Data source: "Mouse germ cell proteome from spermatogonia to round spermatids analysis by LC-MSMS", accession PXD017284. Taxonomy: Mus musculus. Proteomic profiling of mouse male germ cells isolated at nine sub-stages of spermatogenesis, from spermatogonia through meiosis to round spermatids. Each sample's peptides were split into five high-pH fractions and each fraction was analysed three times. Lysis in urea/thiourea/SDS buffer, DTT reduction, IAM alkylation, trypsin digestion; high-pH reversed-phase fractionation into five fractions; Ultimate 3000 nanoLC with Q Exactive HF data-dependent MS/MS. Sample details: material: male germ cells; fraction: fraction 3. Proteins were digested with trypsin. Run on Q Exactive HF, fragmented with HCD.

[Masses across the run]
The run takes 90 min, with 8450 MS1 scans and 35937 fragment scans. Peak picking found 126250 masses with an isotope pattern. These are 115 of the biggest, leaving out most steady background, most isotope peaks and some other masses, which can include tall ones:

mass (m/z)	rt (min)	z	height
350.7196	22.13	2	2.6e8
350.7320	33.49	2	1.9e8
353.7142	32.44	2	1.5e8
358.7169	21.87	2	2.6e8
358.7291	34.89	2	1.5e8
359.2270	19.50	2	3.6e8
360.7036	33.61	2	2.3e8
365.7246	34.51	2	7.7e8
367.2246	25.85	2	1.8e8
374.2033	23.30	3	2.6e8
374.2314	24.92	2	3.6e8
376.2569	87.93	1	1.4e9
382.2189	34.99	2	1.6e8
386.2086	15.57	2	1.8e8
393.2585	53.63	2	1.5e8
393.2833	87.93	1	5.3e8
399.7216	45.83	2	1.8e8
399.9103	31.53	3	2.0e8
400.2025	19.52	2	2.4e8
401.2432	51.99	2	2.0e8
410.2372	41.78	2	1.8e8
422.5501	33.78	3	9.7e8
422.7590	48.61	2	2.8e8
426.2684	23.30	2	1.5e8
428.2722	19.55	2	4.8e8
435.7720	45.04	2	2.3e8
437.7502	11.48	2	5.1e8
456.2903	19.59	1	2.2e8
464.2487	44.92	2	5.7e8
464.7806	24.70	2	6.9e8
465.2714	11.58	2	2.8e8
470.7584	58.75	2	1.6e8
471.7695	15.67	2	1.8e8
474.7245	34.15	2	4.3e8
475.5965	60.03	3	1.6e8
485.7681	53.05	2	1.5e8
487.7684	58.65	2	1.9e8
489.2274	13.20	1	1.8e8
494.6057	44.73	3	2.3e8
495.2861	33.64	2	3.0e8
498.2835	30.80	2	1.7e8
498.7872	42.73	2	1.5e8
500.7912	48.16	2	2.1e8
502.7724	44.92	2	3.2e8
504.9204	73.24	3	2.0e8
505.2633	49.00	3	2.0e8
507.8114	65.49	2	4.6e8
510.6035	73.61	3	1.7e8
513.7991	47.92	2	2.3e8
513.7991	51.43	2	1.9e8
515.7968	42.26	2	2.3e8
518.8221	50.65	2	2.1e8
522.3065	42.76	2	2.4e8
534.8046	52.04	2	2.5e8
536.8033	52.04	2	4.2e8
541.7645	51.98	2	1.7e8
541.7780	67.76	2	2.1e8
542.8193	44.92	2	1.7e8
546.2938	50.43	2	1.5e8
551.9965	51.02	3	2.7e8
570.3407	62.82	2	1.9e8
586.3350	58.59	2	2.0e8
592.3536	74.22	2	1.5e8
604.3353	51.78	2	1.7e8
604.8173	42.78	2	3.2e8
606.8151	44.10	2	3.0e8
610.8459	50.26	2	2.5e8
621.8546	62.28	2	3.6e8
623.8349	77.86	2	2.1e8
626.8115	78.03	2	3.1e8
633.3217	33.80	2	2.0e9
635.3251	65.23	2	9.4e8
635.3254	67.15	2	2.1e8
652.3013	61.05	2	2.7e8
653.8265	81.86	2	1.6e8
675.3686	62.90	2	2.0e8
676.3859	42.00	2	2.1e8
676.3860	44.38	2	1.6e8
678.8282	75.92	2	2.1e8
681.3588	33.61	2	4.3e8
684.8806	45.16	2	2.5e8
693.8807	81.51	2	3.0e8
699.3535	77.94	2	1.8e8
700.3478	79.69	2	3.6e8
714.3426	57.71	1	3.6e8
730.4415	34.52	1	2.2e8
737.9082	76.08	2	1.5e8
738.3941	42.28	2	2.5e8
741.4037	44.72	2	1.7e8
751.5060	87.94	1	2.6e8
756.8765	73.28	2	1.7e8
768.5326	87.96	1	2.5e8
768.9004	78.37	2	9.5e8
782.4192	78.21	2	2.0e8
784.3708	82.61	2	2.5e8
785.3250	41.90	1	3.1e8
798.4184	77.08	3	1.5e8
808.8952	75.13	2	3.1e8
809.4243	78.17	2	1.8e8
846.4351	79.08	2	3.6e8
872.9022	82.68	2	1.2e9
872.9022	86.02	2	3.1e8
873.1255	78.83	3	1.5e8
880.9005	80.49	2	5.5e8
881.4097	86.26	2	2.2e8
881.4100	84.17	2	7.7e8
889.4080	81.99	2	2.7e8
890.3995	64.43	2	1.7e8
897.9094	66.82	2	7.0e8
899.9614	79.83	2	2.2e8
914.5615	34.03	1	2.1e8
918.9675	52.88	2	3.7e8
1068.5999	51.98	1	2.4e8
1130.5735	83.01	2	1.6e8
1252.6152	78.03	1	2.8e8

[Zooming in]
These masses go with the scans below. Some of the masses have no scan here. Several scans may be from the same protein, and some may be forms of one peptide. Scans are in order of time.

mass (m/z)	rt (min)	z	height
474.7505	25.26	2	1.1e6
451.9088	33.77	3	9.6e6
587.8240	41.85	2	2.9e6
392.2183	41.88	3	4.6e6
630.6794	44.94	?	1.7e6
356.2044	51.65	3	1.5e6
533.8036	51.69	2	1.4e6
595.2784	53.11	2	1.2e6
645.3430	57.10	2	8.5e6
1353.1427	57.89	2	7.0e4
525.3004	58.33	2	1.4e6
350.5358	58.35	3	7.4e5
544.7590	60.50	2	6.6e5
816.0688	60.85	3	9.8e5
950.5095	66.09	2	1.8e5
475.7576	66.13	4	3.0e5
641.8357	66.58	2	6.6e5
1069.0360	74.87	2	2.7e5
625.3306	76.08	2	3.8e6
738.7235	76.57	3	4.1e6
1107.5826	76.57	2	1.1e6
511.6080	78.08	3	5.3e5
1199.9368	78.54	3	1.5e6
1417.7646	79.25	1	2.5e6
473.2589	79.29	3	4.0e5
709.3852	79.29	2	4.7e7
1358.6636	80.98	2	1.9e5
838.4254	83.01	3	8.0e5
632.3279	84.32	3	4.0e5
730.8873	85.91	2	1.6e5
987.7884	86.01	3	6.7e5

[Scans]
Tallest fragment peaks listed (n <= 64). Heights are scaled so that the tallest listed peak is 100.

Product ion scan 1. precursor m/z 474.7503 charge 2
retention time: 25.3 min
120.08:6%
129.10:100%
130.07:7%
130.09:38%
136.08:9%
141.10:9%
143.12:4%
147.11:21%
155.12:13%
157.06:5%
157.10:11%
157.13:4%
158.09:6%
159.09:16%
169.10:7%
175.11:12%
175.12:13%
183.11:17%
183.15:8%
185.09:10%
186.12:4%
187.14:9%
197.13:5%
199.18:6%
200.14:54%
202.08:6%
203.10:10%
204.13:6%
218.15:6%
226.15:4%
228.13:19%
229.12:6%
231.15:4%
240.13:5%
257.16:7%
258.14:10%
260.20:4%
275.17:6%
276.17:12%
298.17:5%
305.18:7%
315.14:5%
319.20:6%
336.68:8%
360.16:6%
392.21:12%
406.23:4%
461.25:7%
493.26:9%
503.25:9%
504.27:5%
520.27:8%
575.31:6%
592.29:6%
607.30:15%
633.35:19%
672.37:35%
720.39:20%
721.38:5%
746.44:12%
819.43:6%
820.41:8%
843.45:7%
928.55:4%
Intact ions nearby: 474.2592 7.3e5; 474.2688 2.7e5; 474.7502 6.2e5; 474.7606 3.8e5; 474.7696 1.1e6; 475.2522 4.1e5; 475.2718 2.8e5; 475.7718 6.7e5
Annotation: 147.11 -> y1 | 275.17 -> y2 | 461.25 -> y3 | 592.29 -> y4 | 820.41 -> y6 | 129.10 -> y1-H2O | 130.09 -> y1-NH3 | 257.16 -> y2-H2O | 258.14 -> y2-NH3 | 159.09 -> imm(W)
Peptide: KVEMWQK, 98%
From: Protein tyrosine phosphatase domain-containing protein 1 (Ptpdc1, Q6NZK8)

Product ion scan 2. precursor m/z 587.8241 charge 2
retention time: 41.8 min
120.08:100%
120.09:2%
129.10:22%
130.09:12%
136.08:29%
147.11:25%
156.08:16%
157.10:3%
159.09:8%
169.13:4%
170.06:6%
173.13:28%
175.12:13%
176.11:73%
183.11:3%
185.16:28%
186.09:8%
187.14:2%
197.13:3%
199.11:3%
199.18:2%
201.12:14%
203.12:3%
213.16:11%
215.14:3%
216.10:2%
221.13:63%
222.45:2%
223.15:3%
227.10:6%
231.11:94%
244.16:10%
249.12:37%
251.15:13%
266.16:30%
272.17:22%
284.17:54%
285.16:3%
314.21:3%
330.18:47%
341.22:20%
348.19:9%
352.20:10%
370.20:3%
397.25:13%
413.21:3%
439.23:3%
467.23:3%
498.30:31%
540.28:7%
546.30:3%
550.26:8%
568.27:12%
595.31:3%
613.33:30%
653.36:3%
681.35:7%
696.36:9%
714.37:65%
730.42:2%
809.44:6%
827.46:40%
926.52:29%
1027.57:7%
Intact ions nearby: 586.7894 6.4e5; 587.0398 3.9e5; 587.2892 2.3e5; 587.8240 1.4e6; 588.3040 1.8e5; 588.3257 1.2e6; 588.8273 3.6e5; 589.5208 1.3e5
Annotation: 147.11 -> y1 | 284.17 -> y2 | 397.25 -> y3 | 498.30 -> y4 | 613.33 -> y5 | 714.37 -> y6 | 827.46 -> y7 | 926.52 -> y8 | 1027.57 -> y9 | 249.12 -> b2 | 348.19 -> b3 | 129.10 -> y1-H2O | 130.09 -> y1-NH3 | 266.16 -> y2-H2O | 595.31 -> y5-H2O | 696.36 -> y6-H2O | 809.44 -> y7-H2O | 231.11 -> b2-H2O | 330.18 -> b3-H2O | 221.13 -> a2 | 173.13 -> internal TV-CO | 183.11 -> internal TV-H2O | 185.16 -> internal VI-CO | 187.14 -> internal IT-CO | 197.13 -> internal IT-H2O | 201.12 -> internal TV | 213.16 -> internal VI | 215.14 -> internal IT | 223.15 -> internal LH-CO | 251.15 -> internal LH | 314.21 -> internal TVI | 352.20 -> internal TLH | 467.23 -> internal N(+0.98)TLH | 120.08 -> imm(F)
Peptide: FTVITN(+0.98)TLHK, 99%
From: Testis-expressed protein 12 (Tex12, Q9CR81)

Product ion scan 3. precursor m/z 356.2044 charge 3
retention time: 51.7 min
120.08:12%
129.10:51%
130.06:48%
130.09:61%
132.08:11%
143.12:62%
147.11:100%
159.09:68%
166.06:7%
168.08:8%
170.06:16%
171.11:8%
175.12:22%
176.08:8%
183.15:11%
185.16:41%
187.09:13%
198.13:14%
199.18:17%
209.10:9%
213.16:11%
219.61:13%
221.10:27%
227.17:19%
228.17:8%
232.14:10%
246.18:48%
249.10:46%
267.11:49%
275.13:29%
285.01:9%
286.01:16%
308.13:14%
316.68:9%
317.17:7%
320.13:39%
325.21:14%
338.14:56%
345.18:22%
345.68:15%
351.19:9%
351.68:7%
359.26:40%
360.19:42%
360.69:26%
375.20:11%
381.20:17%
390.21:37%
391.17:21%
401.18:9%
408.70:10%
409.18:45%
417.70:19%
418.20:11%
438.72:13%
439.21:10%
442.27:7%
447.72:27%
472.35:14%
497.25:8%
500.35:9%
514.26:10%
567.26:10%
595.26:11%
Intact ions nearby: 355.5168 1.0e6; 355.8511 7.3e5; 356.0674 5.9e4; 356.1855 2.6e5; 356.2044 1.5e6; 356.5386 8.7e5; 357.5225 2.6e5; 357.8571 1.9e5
Annotation: 147.11 -> y1 | 246.18 -> y2 | 359.26 -> y3 | 472.35 -> y4 | 267.11 -> b2 | 338.14 -> b3 | 409.18 -> b4 | 595.26 -> b5 | 129.10 -> y1-H2O | 130.09 -> y1-NH3 | 228.17 -> y2-H2O | 249.10 -> b2-H2O | 320.13 -> b3-H2O | 391.17 -> b4-H2O | 567.26 -> a5 | 185.16 -> internal LV-CO | 199.18 -> internal LL-CO | 209.10 -> internal HA | 213.16 -> internal LV | 227.17 -> internal LL | 159.09 -> imm(W)
Peptide: EHAAWLLVK, 99%
From: tRNA pseudouridine synthase Pus10 (Pus10, Q9D3U0)

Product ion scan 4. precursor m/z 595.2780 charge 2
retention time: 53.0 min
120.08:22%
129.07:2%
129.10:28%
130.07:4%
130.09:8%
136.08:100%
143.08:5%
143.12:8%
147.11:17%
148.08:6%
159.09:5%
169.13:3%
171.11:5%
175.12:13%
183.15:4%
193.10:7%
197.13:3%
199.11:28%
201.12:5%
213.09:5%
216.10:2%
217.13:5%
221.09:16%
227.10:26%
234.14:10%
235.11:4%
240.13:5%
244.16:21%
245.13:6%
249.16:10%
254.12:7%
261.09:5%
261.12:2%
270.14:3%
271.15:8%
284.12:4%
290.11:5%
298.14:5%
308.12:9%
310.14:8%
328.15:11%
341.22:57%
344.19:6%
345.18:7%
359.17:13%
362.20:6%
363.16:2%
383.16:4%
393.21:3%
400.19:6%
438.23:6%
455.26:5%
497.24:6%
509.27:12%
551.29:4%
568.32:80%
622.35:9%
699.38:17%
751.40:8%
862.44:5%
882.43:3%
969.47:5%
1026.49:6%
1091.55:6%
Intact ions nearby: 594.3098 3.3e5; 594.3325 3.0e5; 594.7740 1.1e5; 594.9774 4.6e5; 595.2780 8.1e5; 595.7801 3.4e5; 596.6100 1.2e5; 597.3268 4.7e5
Annotation: 147.11 -> y1 | 234.14 -> y2 | 362.20 -> y3 | 509.27 -> y4 | 622.35 -> y5 | 751.40 -> y6 | 882.43 -> y7 | 969.47 -> y8 | 1026.49 -> y9 | 221.09 -> b2 | 308.12 -> b3 | 129.10 -> y1-H2O | 130.09 -> y1-NH3 | 344.19 -> y3-H2O | 345.18 -> y3-NH3 | 290.11 -> b3-H2O | 193.10 -> a2 | 363.16 -> internal FQS | 120.08 -> imm(F) | 136.08 -> imm(Y)
Peptide: YGSMEIFQSK, 99%
From: CWF19-like protein 2 (Cwf19l2, Q8BG79)

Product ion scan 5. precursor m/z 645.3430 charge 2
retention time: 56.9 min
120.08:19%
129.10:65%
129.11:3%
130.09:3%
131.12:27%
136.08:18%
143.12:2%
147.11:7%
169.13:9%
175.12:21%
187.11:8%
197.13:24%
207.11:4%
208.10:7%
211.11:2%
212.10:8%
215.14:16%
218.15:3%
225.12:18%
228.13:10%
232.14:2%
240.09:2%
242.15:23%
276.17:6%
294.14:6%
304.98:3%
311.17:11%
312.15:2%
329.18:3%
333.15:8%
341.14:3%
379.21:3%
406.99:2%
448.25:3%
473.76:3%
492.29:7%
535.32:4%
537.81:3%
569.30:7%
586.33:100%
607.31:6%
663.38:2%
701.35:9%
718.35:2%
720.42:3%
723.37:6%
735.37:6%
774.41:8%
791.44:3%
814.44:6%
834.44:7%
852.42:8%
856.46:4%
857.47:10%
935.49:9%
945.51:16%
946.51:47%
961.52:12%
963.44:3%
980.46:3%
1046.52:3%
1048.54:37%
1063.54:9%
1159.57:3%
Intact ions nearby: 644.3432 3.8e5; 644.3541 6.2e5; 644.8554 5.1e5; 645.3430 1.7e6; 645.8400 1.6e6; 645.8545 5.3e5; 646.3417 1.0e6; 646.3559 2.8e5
Annotation: 175.12 -> y1 | 276.17 -> y2 | 586.33 -> y5 | 701.35 -> y6 | 814.44 -> y7 | 961.52 -> y8 | 1048.54 -> y9 | 242.15 -> b2 | 329.18 -> b3 | 569.30 -> y5-NH3 | 1159.57 -> y10-NH3 | 225.12 -> b2-NH3 | 311.17 -> b3-H2O | 312.15 -> b3-NH3 | 120.08 -> imm(F) | 129.11 -> imm(R)
Peptide: LQSFLDPNVTR, 99%
From: Formin-like protein 3 (Fmnl3, Q6ZPF4)

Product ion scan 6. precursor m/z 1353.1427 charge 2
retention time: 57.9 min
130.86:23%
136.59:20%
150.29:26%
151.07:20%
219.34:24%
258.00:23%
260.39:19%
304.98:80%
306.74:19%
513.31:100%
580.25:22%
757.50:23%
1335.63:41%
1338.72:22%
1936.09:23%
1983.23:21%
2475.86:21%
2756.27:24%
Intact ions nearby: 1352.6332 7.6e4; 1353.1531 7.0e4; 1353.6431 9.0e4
Annotation: no assignments
Peptide: unknown

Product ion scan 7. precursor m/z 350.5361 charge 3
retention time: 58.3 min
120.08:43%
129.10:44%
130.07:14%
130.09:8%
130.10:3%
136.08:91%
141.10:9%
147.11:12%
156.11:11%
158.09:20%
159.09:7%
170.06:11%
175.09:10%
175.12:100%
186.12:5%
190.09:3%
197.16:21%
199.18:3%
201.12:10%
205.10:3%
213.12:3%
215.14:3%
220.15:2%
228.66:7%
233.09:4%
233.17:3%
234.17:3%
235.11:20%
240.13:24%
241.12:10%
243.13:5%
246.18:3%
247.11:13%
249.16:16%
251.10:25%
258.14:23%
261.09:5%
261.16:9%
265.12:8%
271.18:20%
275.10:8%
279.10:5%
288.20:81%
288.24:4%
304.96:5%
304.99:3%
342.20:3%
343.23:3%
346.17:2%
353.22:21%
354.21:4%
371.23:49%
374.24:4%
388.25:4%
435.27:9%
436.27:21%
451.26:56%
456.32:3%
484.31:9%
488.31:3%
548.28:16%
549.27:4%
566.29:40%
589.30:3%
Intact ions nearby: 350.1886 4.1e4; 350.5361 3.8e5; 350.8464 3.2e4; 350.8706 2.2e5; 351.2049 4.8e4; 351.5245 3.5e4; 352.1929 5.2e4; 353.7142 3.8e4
Annotation: 175.12 -> y1 | 288.20 -> y2 | 451.26 -> y3 | 566.29 -> y4 | 258.14 -> b2 | 371.23 -> b3 | 484.31 -> b4 | 158.09 -> y1-NH3 | 271.18 -> y2-NH3 | 548.28 -> y4-H2O | 549.27 -> y4-NH3 | 240.13 -> b2-H2O | 241.12 -> b2-NH3 | 353.22 -> b3-H2O | 343.23 -> a3 | 456.32 -> a4 | 215.14 -> internal EL-CO | 243.13 -> internal EL | 251.10 -> internal DY-CO | 279.10 -> internal DY | 342.20 -> internal LID | 136.08 -> imm(Y)
Peptide: KELIDYLR, 99%
From: Serine palmitoyltransferase 2 (Sptlc2, P97363)

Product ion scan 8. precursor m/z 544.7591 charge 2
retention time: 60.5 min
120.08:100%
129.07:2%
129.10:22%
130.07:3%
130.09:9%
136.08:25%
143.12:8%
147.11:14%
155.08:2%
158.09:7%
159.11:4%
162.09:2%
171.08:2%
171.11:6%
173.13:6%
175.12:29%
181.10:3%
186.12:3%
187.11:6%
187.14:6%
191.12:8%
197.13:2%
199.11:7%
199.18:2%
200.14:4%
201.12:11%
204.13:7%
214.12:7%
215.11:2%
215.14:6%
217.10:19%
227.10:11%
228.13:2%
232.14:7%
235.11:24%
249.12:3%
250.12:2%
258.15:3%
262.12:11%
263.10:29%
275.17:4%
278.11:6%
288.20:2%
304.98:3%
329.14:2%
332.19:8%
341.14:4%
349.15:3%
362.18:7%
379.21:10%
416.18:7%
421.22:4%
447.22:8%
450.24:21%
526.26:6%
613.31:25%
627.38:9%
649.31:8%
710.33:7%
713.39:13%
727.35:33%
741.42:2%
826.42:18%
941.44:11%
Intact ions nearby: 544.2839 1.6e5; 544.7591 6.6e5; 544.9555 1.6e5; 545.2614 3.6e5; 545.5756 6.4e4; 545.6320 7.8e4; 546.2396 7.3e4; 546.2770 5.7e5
Annotation: 175.12 -> y1 | 232.14 -> y2 | 379.21 -> y3 | 450.24 -> y4 | 613.31 -> y5 | 727.35 -> y6 | 826.42 -> y7 | 941.44 -> y8 | 263.10 -> b2 | 158.09 -> y1-NH3 | 215.11 -> y2-NH3 | 710.33 -> y6-NH3 | 235.11 -> a2 | 186.12 -> internal VN-CO | 214.12 -> internal VN | 250.12 -> internal NY-CO | 278.11 -> internal NY | 329.14 -> internal DVN | 349.15 -> internal NYA | 120.08 -> imm(F) | 136.08 -> imm(Y)
Peptide: FDVNYAFGR, 99%
From: E3 ubiquitin-protein ligase HACE1 (Hace1, Q3U0D9)

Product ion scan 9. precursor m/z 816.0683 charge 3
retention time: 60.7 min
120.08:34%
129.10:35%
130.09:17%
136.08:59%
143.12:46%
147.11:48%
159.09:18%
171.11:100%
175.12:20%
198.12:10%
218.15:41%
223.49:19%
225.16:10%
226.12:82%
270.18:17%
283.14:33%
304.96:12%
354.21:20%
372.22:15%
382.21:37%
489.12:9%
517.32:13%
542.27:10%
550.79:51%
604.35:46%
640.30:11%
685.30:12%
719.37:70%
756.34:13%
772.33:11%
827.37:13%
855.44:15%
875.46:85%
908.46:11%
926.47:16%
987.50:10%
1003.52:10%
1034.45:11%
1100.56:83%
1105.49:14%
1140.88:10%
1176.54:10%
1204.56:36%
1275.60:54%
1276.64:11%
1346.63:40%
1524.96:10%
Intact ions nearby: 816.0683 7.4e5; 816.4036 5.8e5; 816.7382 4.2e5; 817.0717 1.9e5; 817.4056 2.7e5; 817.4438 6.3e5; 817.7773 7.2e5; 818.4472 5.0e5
Annotation: 147.11 -> y1 | 218.15 -> y2 | 517.32 -> y4 | 604.35 -> y5 | 719.37 -> y6 | 875.46 -> y8 | 1003.52 -> y9 | 1100.56 -> y10 | 550.79 -> y10++ | 171.11 -> b2 | 270.18 -> b3 | 855.44 -> b8 | 926.47 -> b9 | 1204.56 -> b11 | 1275.60 -> b12 | 1346.63 -> b13 | 129.10 -> y1-H2O | 130.09 -> y1-NH3 | 542.27 -> y10-NH3++ | 908.46 -> b9-H2O | 143.12 -> a2 | 198.12 -> internal PQ-CO | 226.12 -> internal PQ | 283.14 -> internal PQG | 382.21 -> internal PQGV | 685.30 -> internal PHTAYD | 136.08 -> imm(Y) | 159.09 -> imm(W)
Peptide: VAVYSPHTAYDAAPQGVN(+0.98)SWLAK, 99%
From: NIF3-like protein 1 (Nif3l1, Q9EQ80)

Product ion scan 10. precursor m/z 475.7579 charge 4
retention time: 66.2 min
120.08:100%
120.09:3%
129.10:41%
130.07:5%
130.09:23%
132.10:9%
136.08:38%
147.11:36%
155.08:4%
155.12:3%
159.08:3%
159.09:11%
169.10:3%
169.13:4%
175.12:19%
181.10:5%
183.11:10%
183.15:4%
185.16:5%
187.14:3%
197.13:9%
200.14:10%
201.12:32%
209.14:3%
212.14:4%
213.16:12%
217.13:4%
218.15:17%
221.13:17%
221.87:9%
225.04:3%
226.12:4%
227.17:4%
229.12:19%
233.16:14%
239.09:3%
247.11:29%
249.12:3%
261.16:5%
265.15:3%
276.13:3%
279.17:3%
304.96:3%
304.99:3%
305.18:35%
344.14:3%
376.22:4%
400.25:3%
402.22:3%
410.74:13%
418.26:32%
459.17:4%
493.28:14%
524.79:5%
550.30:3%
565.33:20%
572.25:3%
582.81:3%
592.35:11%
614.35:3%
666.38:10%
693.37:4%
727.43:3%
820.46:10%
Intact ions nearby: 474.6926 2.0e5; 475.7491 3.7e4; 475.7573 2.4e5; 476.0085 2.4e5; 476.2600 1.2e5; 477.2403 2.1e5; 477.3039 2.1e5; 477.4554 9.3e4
Annotation: 147.11 -> y1 | 218.15 -> y2 | 305.18 -> y3 | 418.26 -> y4 | 565.33 -> y5 | 666.38 -> y6 | 493.28 -> b4 | 592.35 -> b5 | 820.46 -> b7 | 410.74 -> b7++ | 524.79 -> b9++ | 129.10 -> y1-H2O | 130.09 -> y1-NH3 | 200.14 -> y2-H2O | 201.12 -> y2-NH3 | 400.25 -> y4-H2O | 226.12 -> b2-NH3 | 402.22 -> b7-NH3++ | 159.08 -> internal SA | 185.16 -> internal VI-CO | 213.16 -> internal VI | 221.13 -> internal TF-CO | 229.12 -> internal ID | 233.16 -> internal FL-CO | 249.12 -> internal TF | 261.16 -> internal FL | 344.14 -> internal DLD | 459.17 -> internal DLDD | 120.08 -> imm(F)
Peptide: KNLHVIDLDDATFLSAK, 99%
From: ARL14 effector protein (Arl14ep, Q8BIX3)

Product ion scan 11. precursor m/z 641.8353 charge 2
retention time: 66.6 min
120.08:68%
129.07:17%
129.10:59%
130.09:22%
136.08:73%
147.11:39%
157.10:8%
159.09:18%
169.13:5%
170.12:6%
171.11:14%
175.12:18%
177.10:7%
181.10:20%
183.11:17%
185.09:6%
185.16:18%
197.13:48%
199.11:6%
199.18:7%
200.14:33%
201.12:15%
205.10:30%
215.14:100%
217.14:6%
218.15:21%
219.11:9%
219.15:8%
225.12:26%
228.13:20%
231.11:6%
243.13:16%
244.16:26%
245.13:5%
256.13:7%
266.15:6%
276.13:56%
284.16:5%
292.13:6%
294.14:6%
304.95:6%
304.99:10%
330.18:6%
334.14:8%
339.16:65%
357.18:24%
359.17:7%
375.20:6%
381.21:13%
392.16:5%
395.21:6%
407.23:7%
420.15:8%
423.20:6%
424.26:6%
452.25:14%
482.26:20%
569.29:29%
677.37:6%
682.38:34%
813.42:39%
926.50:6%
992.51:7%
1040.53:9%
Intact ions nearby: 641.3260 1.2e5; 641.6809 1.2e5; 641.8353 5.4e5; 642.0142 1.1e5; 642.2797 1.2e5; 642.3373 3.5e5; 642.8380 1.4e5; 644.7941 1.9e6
Annotation: 147.11 -> y1 | 218.15 -> y2 | 381.21 -> y3 | 482.26 -> y4 | 569.29 -> y5 | 682.38 -> y6 | 813.42 -> y7 | 926.50 -> y8 | 1040.53 -> y9 | 243.13 -> b2 | 357.18 -> b3 | 129.10 -> y1-H2O | 130.09 -> y1-NH3 | 200.14 -> y2-H2O | 201.12 -> y2-NH3 | 225.12 -> b2-H2O | 339.16 -> b3-H2O | 452.25 -> b4-H2O | 215.14 -> a2 | 217.14 -> internal LM-CO | 228.13 -> internal IN | 245.13 -> internal LM | 359.17 -> internal NLM | 136.08 -> imm(Y)
Peptide: EINLMLSTYAK, 99%
From: Testis-expressed protein 12 (Tex12, Q9CR81)

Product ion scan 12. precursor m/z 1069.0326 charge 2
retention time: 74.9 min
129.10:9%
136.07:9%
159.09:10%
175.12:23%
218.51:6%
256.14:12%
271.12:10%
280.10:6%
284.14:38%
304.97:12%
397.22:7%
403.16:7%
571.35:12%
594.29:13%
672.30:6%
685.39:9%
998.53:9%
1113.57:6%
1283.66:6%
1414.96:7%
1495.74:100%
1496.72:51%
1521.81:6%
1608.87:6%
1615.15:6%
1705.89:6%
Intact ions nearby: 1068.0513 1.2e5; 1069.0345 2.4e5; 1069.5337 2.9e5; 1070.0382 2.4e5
Annotation: 175.12 -> y1 | 571.35 -> y5 | 685.39 -> y6 | 998.53 -> y9 | 1113.57 -> y10 | 1283.66 -> y12 | 1495.74 -> y14 | 256.14 -> internal PW-CO | 284.14 -> internal PW | 397.22 -> internal PWL | 159.09 -> imm(W)
Peptide: ASSPWLPDGLDQNANPSVLR, 90%
From: Transforming acidic coiled-coil-containing protein 1 (Tacc1, Q6Y685)

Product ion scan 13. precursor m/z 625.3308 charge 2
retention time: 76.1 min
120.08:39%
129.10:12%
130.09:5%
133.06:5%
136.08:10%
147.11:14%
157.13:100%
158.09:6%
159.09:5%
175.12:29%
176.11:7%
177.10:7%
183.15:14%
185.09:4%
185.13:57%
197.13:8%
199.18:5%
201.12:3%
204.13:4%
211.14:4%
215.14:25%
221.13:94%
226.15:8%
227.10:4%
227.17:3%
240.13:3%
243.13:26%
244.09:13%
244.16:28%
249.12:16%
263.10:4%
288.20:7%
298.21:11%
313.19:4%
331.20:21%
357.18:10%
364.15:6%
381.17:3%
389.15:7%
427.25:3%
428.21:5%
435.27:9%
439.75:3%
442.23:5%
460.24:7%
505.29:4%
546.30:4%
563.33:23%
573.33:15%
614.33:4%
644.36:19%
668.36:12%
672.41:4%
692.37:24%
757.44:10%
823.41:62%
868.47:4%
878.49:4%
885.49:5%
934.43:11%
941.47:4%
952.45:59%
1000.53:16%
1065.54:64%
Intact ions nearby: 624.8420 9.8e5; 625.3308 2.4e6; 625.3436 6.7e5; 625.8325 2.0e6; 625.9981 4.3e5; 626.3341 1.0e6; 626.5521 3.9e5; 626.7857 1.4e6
Annotation: 175.12 -> y1 | 288.20 -> y2 | 435.27 -> y3 | 563.33 -> y4 | 692.37 -> y5 | 823.41 -> y6 | 952.45 -> y7 | 1065.54 -> y8 | 185.13 -> b2 | 298.21 -> b3 | 427.25 -> b4 | 158.09 -> y1-NH3 | 546.30 -> y4-NH3 | 934.43 -> y7-H2O | 157.13 -> a2 | 199.18 -> internal IL-CO | 215.14 -> internal LE-CO | 227.17 -> internal IL | 243.13 -> internal LE | 389.15 -> internal MEQ | 120.08 -> imm(F)
Peptide: AILEMEQFIR, 99%
From: Non-structural maintenance of chromosomes element 1 homolog (Nsmce1, Q9D720)

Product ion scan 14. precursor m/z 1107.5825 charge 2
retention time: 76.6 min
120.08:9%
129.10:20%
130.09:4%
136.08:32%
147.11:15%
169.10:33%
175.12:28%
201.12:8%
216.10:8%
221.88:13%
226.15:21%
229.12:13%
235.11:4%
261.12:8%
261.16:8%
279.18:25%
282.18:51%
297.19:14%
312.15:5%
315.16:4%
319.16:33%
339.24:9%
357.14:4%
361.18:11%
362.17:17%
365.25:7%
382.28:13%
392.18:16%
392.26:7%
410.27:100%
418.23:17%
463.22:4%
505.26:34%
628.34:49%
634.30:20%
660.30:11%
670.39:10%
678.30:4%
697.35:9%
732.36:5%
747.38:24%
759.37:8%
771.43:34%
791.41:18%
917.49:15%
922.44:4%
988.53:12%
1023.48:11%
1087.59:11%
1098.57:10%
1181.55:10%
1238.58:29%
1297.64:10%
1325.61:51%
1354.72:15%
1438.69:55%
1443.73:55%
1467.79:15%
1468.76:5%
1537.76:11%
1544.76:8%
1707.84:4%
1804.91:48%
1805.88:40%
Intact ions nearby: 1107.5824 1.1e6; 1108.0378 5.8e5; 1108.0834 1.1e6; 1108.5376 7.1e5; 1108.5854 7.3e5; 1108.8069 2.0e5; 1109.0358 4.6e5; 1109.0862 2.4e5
Annotation: 147.11 -> y1 | 319.16 -> y3 | 418.23 -> y4 | 505.26 -> y5 | 634.30 -> y6 | 747.38 -> y7 | 917.49 -> y9 | 988.53 -> y10 | 1087.59 -> y11 | 1443.73 -> y15 | 1544.76 -> y16 | 1707.84 -> y17 | 1804.91 -> y18 | 226.15 -> b2 | 297.19 -> b3 | 410.27 -> b4 | 670.39 -> b6 | 771.43 -> b7 | 1467.79 -> b15 | 129.10 -> y1-H2O | 130.09 -> y1-NH3 | 279.18 -> b3-H2O | 392.26 -> b4-H2O | 382.28 -> a4 | 1098.57 -> precursor-H2O++ | 169.10 -> internal PA | 261.12 -> internal PY | 282.18 -> internal PAL | 357.14 -> internal PGSD | 362.17 -> internal PYT | 136.08 -> imm(Y)
Peptide: KPALPYTPGSDVAGIIESVGDK, 98%
From: Quinone oxidoreductase (Cryz, P47199)
Another precursor seems to contribute: DLYANTVLSGGTTMYPGIADR (2+), giving 175.12 -> y1 | 229.12 -> b2 | 361.18 -> y3 | 392.18 -> b3 | 463.22 -> b4 | 628.34 -> y6 | 678.30 -> b6 | 791.41 -> y7 | 922.44 -> y8 | 1181.55 -> y11 | 1238.58 -> y12 | 1325.61 -> y13 | 1438.69 -> y14 | 1537.76 -> y15

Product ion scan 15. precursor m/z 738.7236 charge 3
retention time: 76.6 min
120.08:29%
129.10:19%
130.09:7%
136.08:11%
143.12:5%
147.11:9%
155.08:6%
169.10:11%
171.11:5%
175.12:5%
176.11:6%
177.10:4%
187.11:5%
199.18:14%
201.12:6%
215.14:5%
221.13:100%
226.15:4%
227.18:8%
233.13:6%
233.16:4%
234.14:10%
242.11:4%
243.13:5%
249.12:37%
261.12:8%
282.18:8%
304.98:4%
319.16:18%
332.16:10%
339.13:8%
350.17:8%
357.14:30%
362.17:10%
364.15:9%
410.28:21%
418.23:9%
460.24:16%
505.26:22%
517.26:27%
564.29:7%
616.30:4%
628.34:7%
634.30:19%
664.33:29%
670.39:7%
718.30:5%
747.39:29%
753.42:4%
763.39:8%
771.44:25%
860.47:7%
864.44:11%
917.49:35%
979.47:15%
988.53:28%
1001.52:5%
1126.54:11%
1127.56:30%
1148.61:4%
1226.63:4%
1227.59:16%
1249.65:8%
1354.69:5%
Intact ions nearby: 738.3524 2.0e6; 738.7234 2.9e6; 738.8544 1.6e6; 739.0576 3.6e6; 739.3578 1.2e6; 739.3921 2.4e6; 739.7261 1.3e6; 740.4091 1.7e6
The same neutral mass as scan 14, at another charge and at about the same time. Recurring here: that scan's y1, y3, y4, y5, y6, y7, y9 and y10.
Annotation: 147.11 -> y1 | 319.16 -> y3 | 418.23 -> y4 | 505.26 -> y5 | 634.30 -> y6 | 747.39 -> y7 | 860.47 -> y8 | 917.49 -> y9 | 988.53 -> y10 | 226.15 -> b2 | 410.28 -> b4 | 670.39 -> b6 | 771.44 -> b7 | 1127.56 -> b11 | 564.29 -> b11++ | 1226.63 -> b12 | 1354.69 -> b14 | 129.10 -> y1-H2O | 130.09 -> y1-NH3 | 616.30 -> y6-H2O | 753.42 -> b7-H2O | 242.11 -> internal PGS | 282.18 -> internal PAL | 357.14 -> internal PGSD | 362.17 -> internal PYT | 136.08 -> imm(Y)
Peptide: KPALPYTPGSDVAGIIESVGDK, 99%
From: Quinone oxidoreductase (Cryz, P47199)

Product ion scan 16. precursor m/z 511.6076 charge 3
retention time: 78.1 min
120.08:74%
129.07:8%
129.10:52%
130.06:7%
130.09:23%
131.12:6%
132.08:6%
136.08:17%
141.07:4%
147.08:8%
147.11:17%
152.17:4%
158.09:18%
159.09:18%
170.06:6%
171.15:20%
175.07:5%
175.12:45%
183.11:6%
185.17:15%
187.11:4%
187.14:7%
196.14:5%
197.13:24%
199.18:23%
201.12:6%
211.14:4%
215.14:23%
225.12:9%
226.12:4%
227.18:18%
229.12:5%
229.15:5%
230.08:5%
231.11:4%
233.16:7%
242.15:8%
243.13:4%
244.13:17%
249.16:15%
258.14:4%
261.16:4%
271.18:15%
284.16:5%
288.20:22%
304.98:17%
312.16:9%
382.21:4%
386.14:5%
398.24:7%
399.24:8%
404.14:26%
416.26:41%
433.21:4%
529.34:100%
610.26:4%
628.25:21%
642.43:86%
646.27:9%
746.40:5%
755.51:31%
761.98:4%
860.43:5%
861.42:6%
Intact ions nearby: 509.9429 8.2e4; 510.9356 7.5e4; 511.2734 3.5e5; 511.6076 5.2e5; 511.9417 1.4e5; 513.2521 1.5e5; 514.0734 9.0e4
Annotation: 175.12 -> y1 | 288.20 -> y2 | 416.26 -> y3 | 529.34 -> y4 | 642.43 -> y5 | 755.51 -> y6 | 243.13 -> b2 | 646.27 -> b6 | 158.09 -> y1-NH3 | 271.18 -> y2-NH3 | 399.24 -> y3-NH3 | 225.12 -> b2-H2O | 312.16 -> b3-H2O | 628.25 -> b6-H2O | 215.14 -> a2 | 147.08 -> internal SS-CO | 175.07 -> internal SS | 183.11 -> internal LS-H2O | 199.18 -> internal LL-CO | 201.12 -> internal LS | 227.18 -> internal LL | 230.08 -> internal ND | 242.15 -> internal LQ | 404.14 -> internal SSND
Peptide: ELSSNDMLLLQLR selected as M+1, 99%
From: ARL14 effector protein (Arl14ep, Q8BIX3)

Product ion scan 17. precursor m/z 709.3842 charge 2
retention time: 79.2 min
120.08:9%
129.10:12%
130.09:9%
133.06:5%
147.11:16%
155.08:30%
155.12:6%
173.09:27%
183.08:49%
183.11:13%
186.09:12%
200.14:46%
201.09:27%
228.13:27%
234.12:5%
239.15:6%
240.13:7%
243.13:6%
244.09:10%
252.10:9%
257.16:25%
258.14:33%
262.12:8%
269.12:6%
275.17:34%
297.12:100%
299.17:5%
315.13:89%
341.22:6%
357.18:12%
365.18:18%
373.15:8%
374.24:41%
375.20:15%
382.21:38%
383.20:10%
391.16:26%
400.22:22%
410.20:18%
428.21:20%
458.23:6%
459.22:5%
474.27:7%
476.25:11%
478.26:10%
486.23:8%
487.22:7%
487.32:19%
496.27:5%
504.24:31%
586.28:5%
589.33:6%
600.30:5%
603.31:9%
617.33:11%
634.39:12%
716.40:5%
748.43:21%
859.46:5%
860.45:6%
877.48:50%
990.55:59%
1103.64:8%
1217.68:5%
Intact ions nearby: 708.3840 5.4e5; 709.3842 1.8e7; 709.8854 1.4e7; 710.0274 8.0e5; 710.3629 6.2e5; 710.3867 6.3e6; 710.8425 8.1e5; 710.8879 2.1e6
Annotation: 147.11 -> y1 | 275.17 -> y2 | 374.24 -> y3 | 487.32 -> y4 | 634.39 -> y5 | 748.43 -> y6 | 877.48 -> y7 | 990.55 -> y8 | 1103.64 -> y9 | 1217.68 -> y10 | 201.09 -> b2 | 315.13 -> b3 | 428.21 -> b4 | 129.10 -> y1-H2O | 130.09 -> y1-NH3 | 257.16 -> y2-H2O | 258.14 -> y2-NH3 | 859.46 -> y7-H2O | 860.45 -> y7-NH3 | 183.08 -> b2-H2O | 297.12 -> b3-H2O | 410.20 -> b4-H2O | 173.09 -> a2 | 400.22 -> a4 | 186.09 -> internal AN | 200.14 -> internal NI-CO | 228.13 -> internal NI | 234.12 -> internal NF-CO | 243.13 -> internal IE | 244.09 -> internal EN | 262.12 -> internal NF | 299.17 -> internal ANI | 341.22 -> internal NII | 357.18 -> internal IEN | 373.15 -> internal ENF-H2O | 375.20 -> internal NFL | 391.16 -> internal ENF | 474.27 -> internal NFLV | 504.24 -> internal IENF | 120.08 -> imm(F)
Peptide: EANIIENFLVQK, 99%
From: Testis-expressed protein 12 (Tex12, Q9CR81)

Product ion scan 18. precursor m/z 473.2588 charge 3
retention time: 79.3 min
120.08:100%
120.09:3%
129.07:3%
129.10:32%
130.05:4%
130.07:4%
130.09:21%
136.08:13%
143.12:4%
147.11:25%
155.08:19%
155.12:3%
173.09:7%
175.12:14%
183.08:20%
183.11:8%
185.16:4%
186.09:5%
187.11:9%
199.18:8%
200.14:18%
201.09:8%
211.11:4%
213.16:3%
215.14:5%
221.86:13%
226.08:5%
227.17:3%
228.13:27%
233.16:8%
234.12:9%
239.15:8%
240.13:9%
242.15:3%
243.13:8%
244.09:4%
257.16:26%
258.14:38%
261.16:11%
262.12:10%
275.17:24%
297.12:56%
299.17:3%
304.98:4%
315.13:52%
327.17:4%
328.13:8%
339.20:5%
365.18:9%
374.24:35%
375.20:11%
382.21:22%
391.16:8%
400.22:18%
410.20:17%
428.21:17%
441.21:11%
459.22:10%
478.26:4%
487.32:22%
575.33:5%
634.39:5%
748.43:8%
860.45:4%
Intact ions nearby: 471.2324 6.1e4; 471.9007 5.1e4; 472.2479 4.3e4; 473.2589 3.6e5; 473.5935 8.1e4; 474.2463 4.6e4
The same neutral mass as scan 17, in a different charge state and at about the same time. The peaks in common include that scan's b3, b4, y1, y2, y3, y4, y5 and y6.
Annotation: 147.11 -> y1 | 275.17 -> y2 | 374.24 -> y3 | 487.32 -> y4 | 634.39 -> y5 | 748.43 -> y6 | 201.09 -> b2 | 315.13 -> b3 | 428.21 -> b4 | 129.10 -> y1-H2O | 130.09 -> y1-NH3 | 257.16 -> y2-H2O | 258.14 -> y2-NH3 | 860.45 -> y7-NH3 | 183.08 -> b2-H2O | 297.12 -> b3-H2O | 410.20 -> b4-H2O | 173.09 -> a2 | 400.22 -> a4 | 185.16 -> internal LV-CO | 186.09 -> internal AN | 199.18 -> internal II-CO | 200.14 -> internal NI-CO | 213.16 -> internal LV | 215.14 -> internal IE-CO | 226.08 -> internal EN-H2O | 227.17 -> internal II | 228.13 -> internal NI | 233.16 -> internal FL-CO | 234.12 -> internal NF-CO | 243.13 -> internal IE | 244.09 -> internal EN | 261.16 -> internal FL | 262.12 -> internal NF | 299.17 -> internal ANI | 375.20 -> internal NFL | 391.16 -> internal ENF | 120.08 -> imm(F)
Peptide: EANIIENFLVQK, 99%
From: Testis-expressed protein 12 (Tex12, Q9CR81)

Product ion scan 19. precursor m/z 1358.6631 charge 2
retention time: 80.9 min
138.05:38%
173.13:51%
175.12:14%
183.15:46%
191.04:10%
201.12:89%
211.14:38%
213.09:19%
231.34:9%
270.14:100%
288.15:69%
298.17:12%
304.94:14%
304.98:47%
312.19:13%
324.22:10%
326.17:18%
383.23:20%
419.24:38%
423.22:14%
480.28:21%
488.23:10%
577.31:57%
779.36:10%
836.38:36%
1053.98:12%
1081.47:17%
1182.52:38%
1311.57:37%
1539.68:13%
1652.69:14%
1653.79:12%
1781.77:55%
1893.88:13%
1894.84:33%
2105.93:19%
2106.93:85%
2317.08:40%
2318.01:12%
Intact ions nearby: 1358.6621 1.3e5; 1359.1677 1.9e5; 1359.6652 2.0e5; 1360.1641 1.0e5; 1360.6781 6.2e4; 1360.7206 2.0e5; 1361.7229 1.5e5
Annotation: 175.12 -> y1 | 419.24 -> y3 | 577.31 -> y5 | 779.36 -> y7 | 836.38 -> y8 | 1081.47 -> y10 | 1182.52 -> y11 | 1311.57 -> y12 | 1893.88 -> y18 | 2105.93 -> y20 | 201.12 -> b2 | 288.15 -> b3 | 270.14 -> b3-H2O | 383.23 -> b4-H2O | 480.28 -> b5-H2O | 173.13 -> a2 | 183.15 -> internal LP-CO | 211.14 -> internal LP | 213.09 -> internal PD | 298.17 -> internal SLP | 326.17 -> internal LPD | 423.22 -> internal PLPD
Peptide: TVSLPLPDLGANNLETNMGSDASPFR, 90%
From: tRNA (adenine(58)-N(1))-methyltransferase catalytic subunit TRMT61A (Trmt61a, Q80XC2)

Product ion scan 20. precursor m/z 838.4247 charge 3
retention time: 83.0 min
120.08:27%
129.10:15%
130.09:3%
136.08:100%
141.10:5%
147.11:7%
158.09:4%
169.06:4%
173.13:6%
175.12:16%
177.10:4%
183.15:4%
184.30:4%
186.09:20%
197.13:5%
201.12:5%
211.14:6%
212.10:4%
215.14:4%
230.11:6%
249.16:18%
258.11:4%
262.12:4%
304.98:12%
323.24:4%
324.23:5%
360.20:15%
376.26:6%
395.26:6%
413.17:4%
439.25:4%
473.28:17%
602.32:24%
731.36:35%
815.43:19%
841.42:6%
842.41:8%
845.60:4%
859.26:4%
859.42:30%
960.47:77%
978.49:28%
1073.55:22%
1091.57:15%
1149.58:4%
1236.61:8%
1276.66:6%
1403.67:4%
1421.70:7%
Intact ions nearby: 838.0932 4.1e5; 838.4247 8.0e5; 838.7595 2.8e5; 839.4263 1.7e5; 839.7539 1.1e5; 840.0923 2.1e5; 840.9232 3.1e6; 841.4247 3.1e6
Annotation: 175.12 -> y1 | 360.20 -> y3 | 473.28 -> y4 | 602.32 -> y5 | 731.36 -> y6 | 859.42 -> y7 | 960.47 -> y8 | 1073.55 -> y9 | 1236.61 -> y10 | 1421.70 -> y12 | 395.26 -> b4 | 815.43 -> b7 | 978.49 -> b8 | 1091.57 -> b9 | 158.09 -> y1-NH3 | 1403.67 -> y12-H2O | 141.10 -> a2 | 183.15 -> internal PL-CO | 186.09 -> internal GQ | 211.14 -> internal PL | 212.10 -> internal TQ-H2O | 230.11 -> internal TQ | 258.11 -> internal EQ | 324.23 -> internal PLL | 136.08 -> imm(Y)
Peptide: APLLYEQYIGQYLTQEELNAR selected as M+1, 99%
From: Coiled-coil domain-containing protein 97 (Ccdc97, Q9DBT3)

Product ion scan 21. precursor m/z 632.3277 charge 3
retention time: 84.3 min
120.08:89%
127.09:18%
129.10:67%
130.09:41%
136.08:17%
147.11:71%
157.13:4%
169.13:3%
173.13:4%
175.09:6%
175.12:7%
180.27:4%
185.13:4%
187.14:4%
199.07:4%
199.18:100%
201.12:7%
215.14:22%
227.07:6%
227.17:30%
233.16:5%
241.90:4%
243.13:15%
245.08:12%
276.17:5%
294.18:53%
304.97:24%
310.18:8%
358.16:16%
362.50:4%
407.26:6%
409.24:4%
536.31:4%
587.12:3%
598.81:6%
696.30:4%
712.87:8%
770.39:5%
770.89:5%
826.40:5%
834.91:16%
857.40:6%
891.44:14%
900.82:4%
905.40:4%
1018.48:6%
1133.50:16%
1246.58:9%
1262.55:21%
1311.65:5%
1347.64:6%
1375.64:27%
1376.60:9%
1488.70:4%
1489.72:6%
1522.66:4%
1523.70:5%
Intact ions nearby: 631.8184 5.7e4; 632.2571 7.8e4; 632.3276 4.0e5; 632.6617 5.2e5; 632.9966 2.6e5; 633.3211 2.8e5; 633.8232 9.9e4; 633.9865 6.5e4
Annotation: 147.11 -> y1 | 294.18 -> y2 | 407.26 -> y3 | 536.31 -> y4 | 598.81 -> y9++ | 1311.65 -> y10 | 712.87 -> y11++ | 770.39 -> y12++ | 834.91 -> y13++ | 891.44 -> y14++ | 227.17 -> b2 | 1488.70 -> b12 | 129.10 -> y1-H2O | 130.09 -> y1-NH3 | 276.17 -> y2-H2O | 826.40 -> y13-NH3++ | 199.18 -> a2 | 215.14 -> internal LE-CO | 227.07 -> internal ED-H2O | 243.13 -> internal LE | 245.08 -> internal ED | 358.16 -> internal LED | 120.08 -> imm(F) | 770.89 -> y12++ 13C
Peptide: ILEDLDLDRFEELFK, 99%
From: Formin-like protein 3 (Fmnl3, Q6ZPF4)

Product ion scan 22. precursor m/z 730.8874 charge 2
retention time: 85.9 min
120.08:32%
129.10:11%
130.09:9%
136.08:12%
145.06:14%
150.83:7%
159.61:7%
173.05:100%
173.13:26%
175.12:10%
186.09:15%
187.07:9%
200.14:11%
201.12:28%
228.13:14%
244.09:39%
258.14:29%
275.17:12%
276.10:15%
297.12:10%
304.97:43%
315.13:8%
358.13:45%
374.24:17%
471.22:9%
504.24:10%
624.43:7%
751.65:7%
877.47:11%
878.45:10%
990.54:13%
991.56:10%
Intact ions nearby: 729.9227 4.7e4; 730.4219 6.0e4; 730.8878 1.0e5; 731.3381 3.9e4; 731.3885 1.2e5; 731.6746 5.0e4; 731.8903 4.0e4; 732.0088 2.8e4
Against scan 18, the neutral mass is about 43.01 Da heavier. Recurring here: that scan's y2 and y3. Moved by the same mass: that scan's b2 to 244.09, b3 to 358.13, b4 to 471.22.
Annotation: 275.17 -> y2 | 374.24 -> y3 | 877.47 -> y7 | 990.54 -> y8 | 173.05 -> b1 | 244.09 -> b2 | 358.13 -> b3 | 471.22 -> b4 | 129.10 -> y1-H2O | 130.09 -> y1-NH3 | 258.14 -> y2-NH3 | 145.06 -> a1 | 186.09 -> internal AN | 200.14 -> internal NI-CO | 228.13 -> internal NI | 504.24 -> internal IENF | 120.08 -> imm(F)
Peptide: (+43.01)-EANIIENFLVQK, 90%
From: Testis-expressed protein 12 (Tex12, Q9CR81)

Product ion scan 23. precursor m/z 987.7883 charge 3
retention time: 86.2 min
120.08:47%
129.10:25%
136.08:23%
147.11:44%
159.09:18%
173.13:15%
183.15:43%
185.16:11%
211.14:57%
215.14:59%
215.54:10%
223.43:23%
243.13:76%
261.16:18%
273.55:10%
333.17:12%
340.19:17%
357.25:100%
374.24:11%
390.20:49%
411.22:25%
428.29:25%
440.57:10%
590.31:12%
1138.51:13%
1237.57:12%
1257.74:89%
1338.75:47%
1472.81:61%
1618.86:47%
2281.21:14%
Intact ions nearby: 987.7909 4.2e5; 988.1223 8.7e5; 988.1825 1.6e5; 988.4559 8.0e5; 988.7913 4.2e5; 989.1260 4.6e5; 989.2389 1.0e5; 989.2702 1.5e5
Annotation: no assignments
Peptide: not identified

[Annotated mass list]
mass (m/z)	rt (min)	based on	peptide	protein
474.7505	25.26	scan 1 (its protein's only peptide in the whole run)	KVEMWQK	Ptpdc1 (rests on one peptide)
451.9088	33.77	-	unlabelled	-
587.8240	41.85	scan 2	FTVITN(+0.98)TLHK	Tex12
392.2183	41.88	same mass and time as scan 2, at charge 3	FTVITN(+0.98)TLHK	Tex12
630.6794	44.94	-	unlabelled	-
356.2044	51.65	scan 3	EHAAWLLVK	Pus10
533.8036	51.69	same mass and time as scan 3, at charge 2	EHAAWLLVK	Pus10
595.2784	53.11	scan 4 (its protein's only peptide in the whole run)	YGSMEIFQSK	Cwf19l2 (rests on one peptide)
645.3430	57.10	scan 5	LQSFLDPNVTR	Fmnl3
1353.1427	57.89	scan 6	unlabelled	-
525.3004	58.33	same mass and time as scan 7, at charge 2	KELIDYLR	Sptlc2
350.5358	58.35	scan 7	KELIDYLR	Sptlc2
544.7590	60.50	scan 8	FDVNYAFGR	Hace1
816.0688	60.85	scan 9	VAVYSPHTAYDAAPQGVN(+0.98)SWLAK	Nif3l1
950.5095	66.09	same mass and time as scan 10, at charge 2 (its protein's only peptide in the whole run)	KNLHVIDLDDATFLSAK	Arl14ep (rests on one peptide)
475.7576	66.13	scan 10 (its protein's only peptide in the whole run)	KNLHVIDLDDATFLSAK	Arl14ep (rests on one peptide)
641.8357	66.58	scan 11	EINLMLSTYAK	Tex12
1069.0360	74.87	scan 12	ASSPWLPDGLDQNANPSVLR	Tacc1
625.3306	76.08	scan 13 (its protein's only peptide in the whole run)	AILEMEQFIR	Nsmce1 (rests on one peptide)
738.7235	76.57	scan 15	KPALPYTPGSDVAGIIESVGDK	Cryz
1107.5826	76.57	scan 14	KPALPYTPGSDVAGIIESVGDK	Cryz
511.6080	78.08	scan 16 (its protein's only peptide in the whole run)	ELSSNDMLLLQLR selected as M+1	Arl14ep (rests on one peptide)
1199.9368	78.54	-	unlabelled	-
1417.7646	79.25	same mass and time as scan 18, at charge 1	EANIIENFLVQK	Tex12
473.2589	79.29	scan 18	EANIIENFLVQK	Tex12
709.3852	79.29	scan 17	EANIIENFLVQK	Tex12
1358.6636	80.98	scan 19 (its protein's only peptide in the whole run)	TVSLPLPDLGANNLETNMGSDASPFR	Trmt61a (rests on one peptide)
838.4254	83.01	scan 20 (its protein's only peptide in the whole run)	APLLYEQYIGQYLTQEELNAR selected as M+1	Ccdc97 (rests on one peptide)
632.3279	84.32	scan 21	ILEDLDLDRFEELFK	Fmnl3
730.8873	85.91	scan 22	(+43.01)-EANIIENFLVQK	Tex12
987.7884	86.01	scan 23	unlabelled	-

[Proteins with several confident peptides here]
- Scans 2, 11, 17, 18 and 22: 3 peptides of Testis-expressed protein 12 (Tex12, Q9CR81). These scans cover residues 63-73, 95-106 and 114-123 of its 123 residues.
- Scans 5 and 21: 2 peptides of Formin-like protein 3 (Fmnl3, Q6ZPF4). These scans cover residues 86-96 and 597-611 of its 1028 residues.
- Scans 10 and 16: 2 peptides of ARL14 effector protein (Arl14ep, Q8BIX3). These scans cover residues 32-44 and 87-103 of its 276 residues.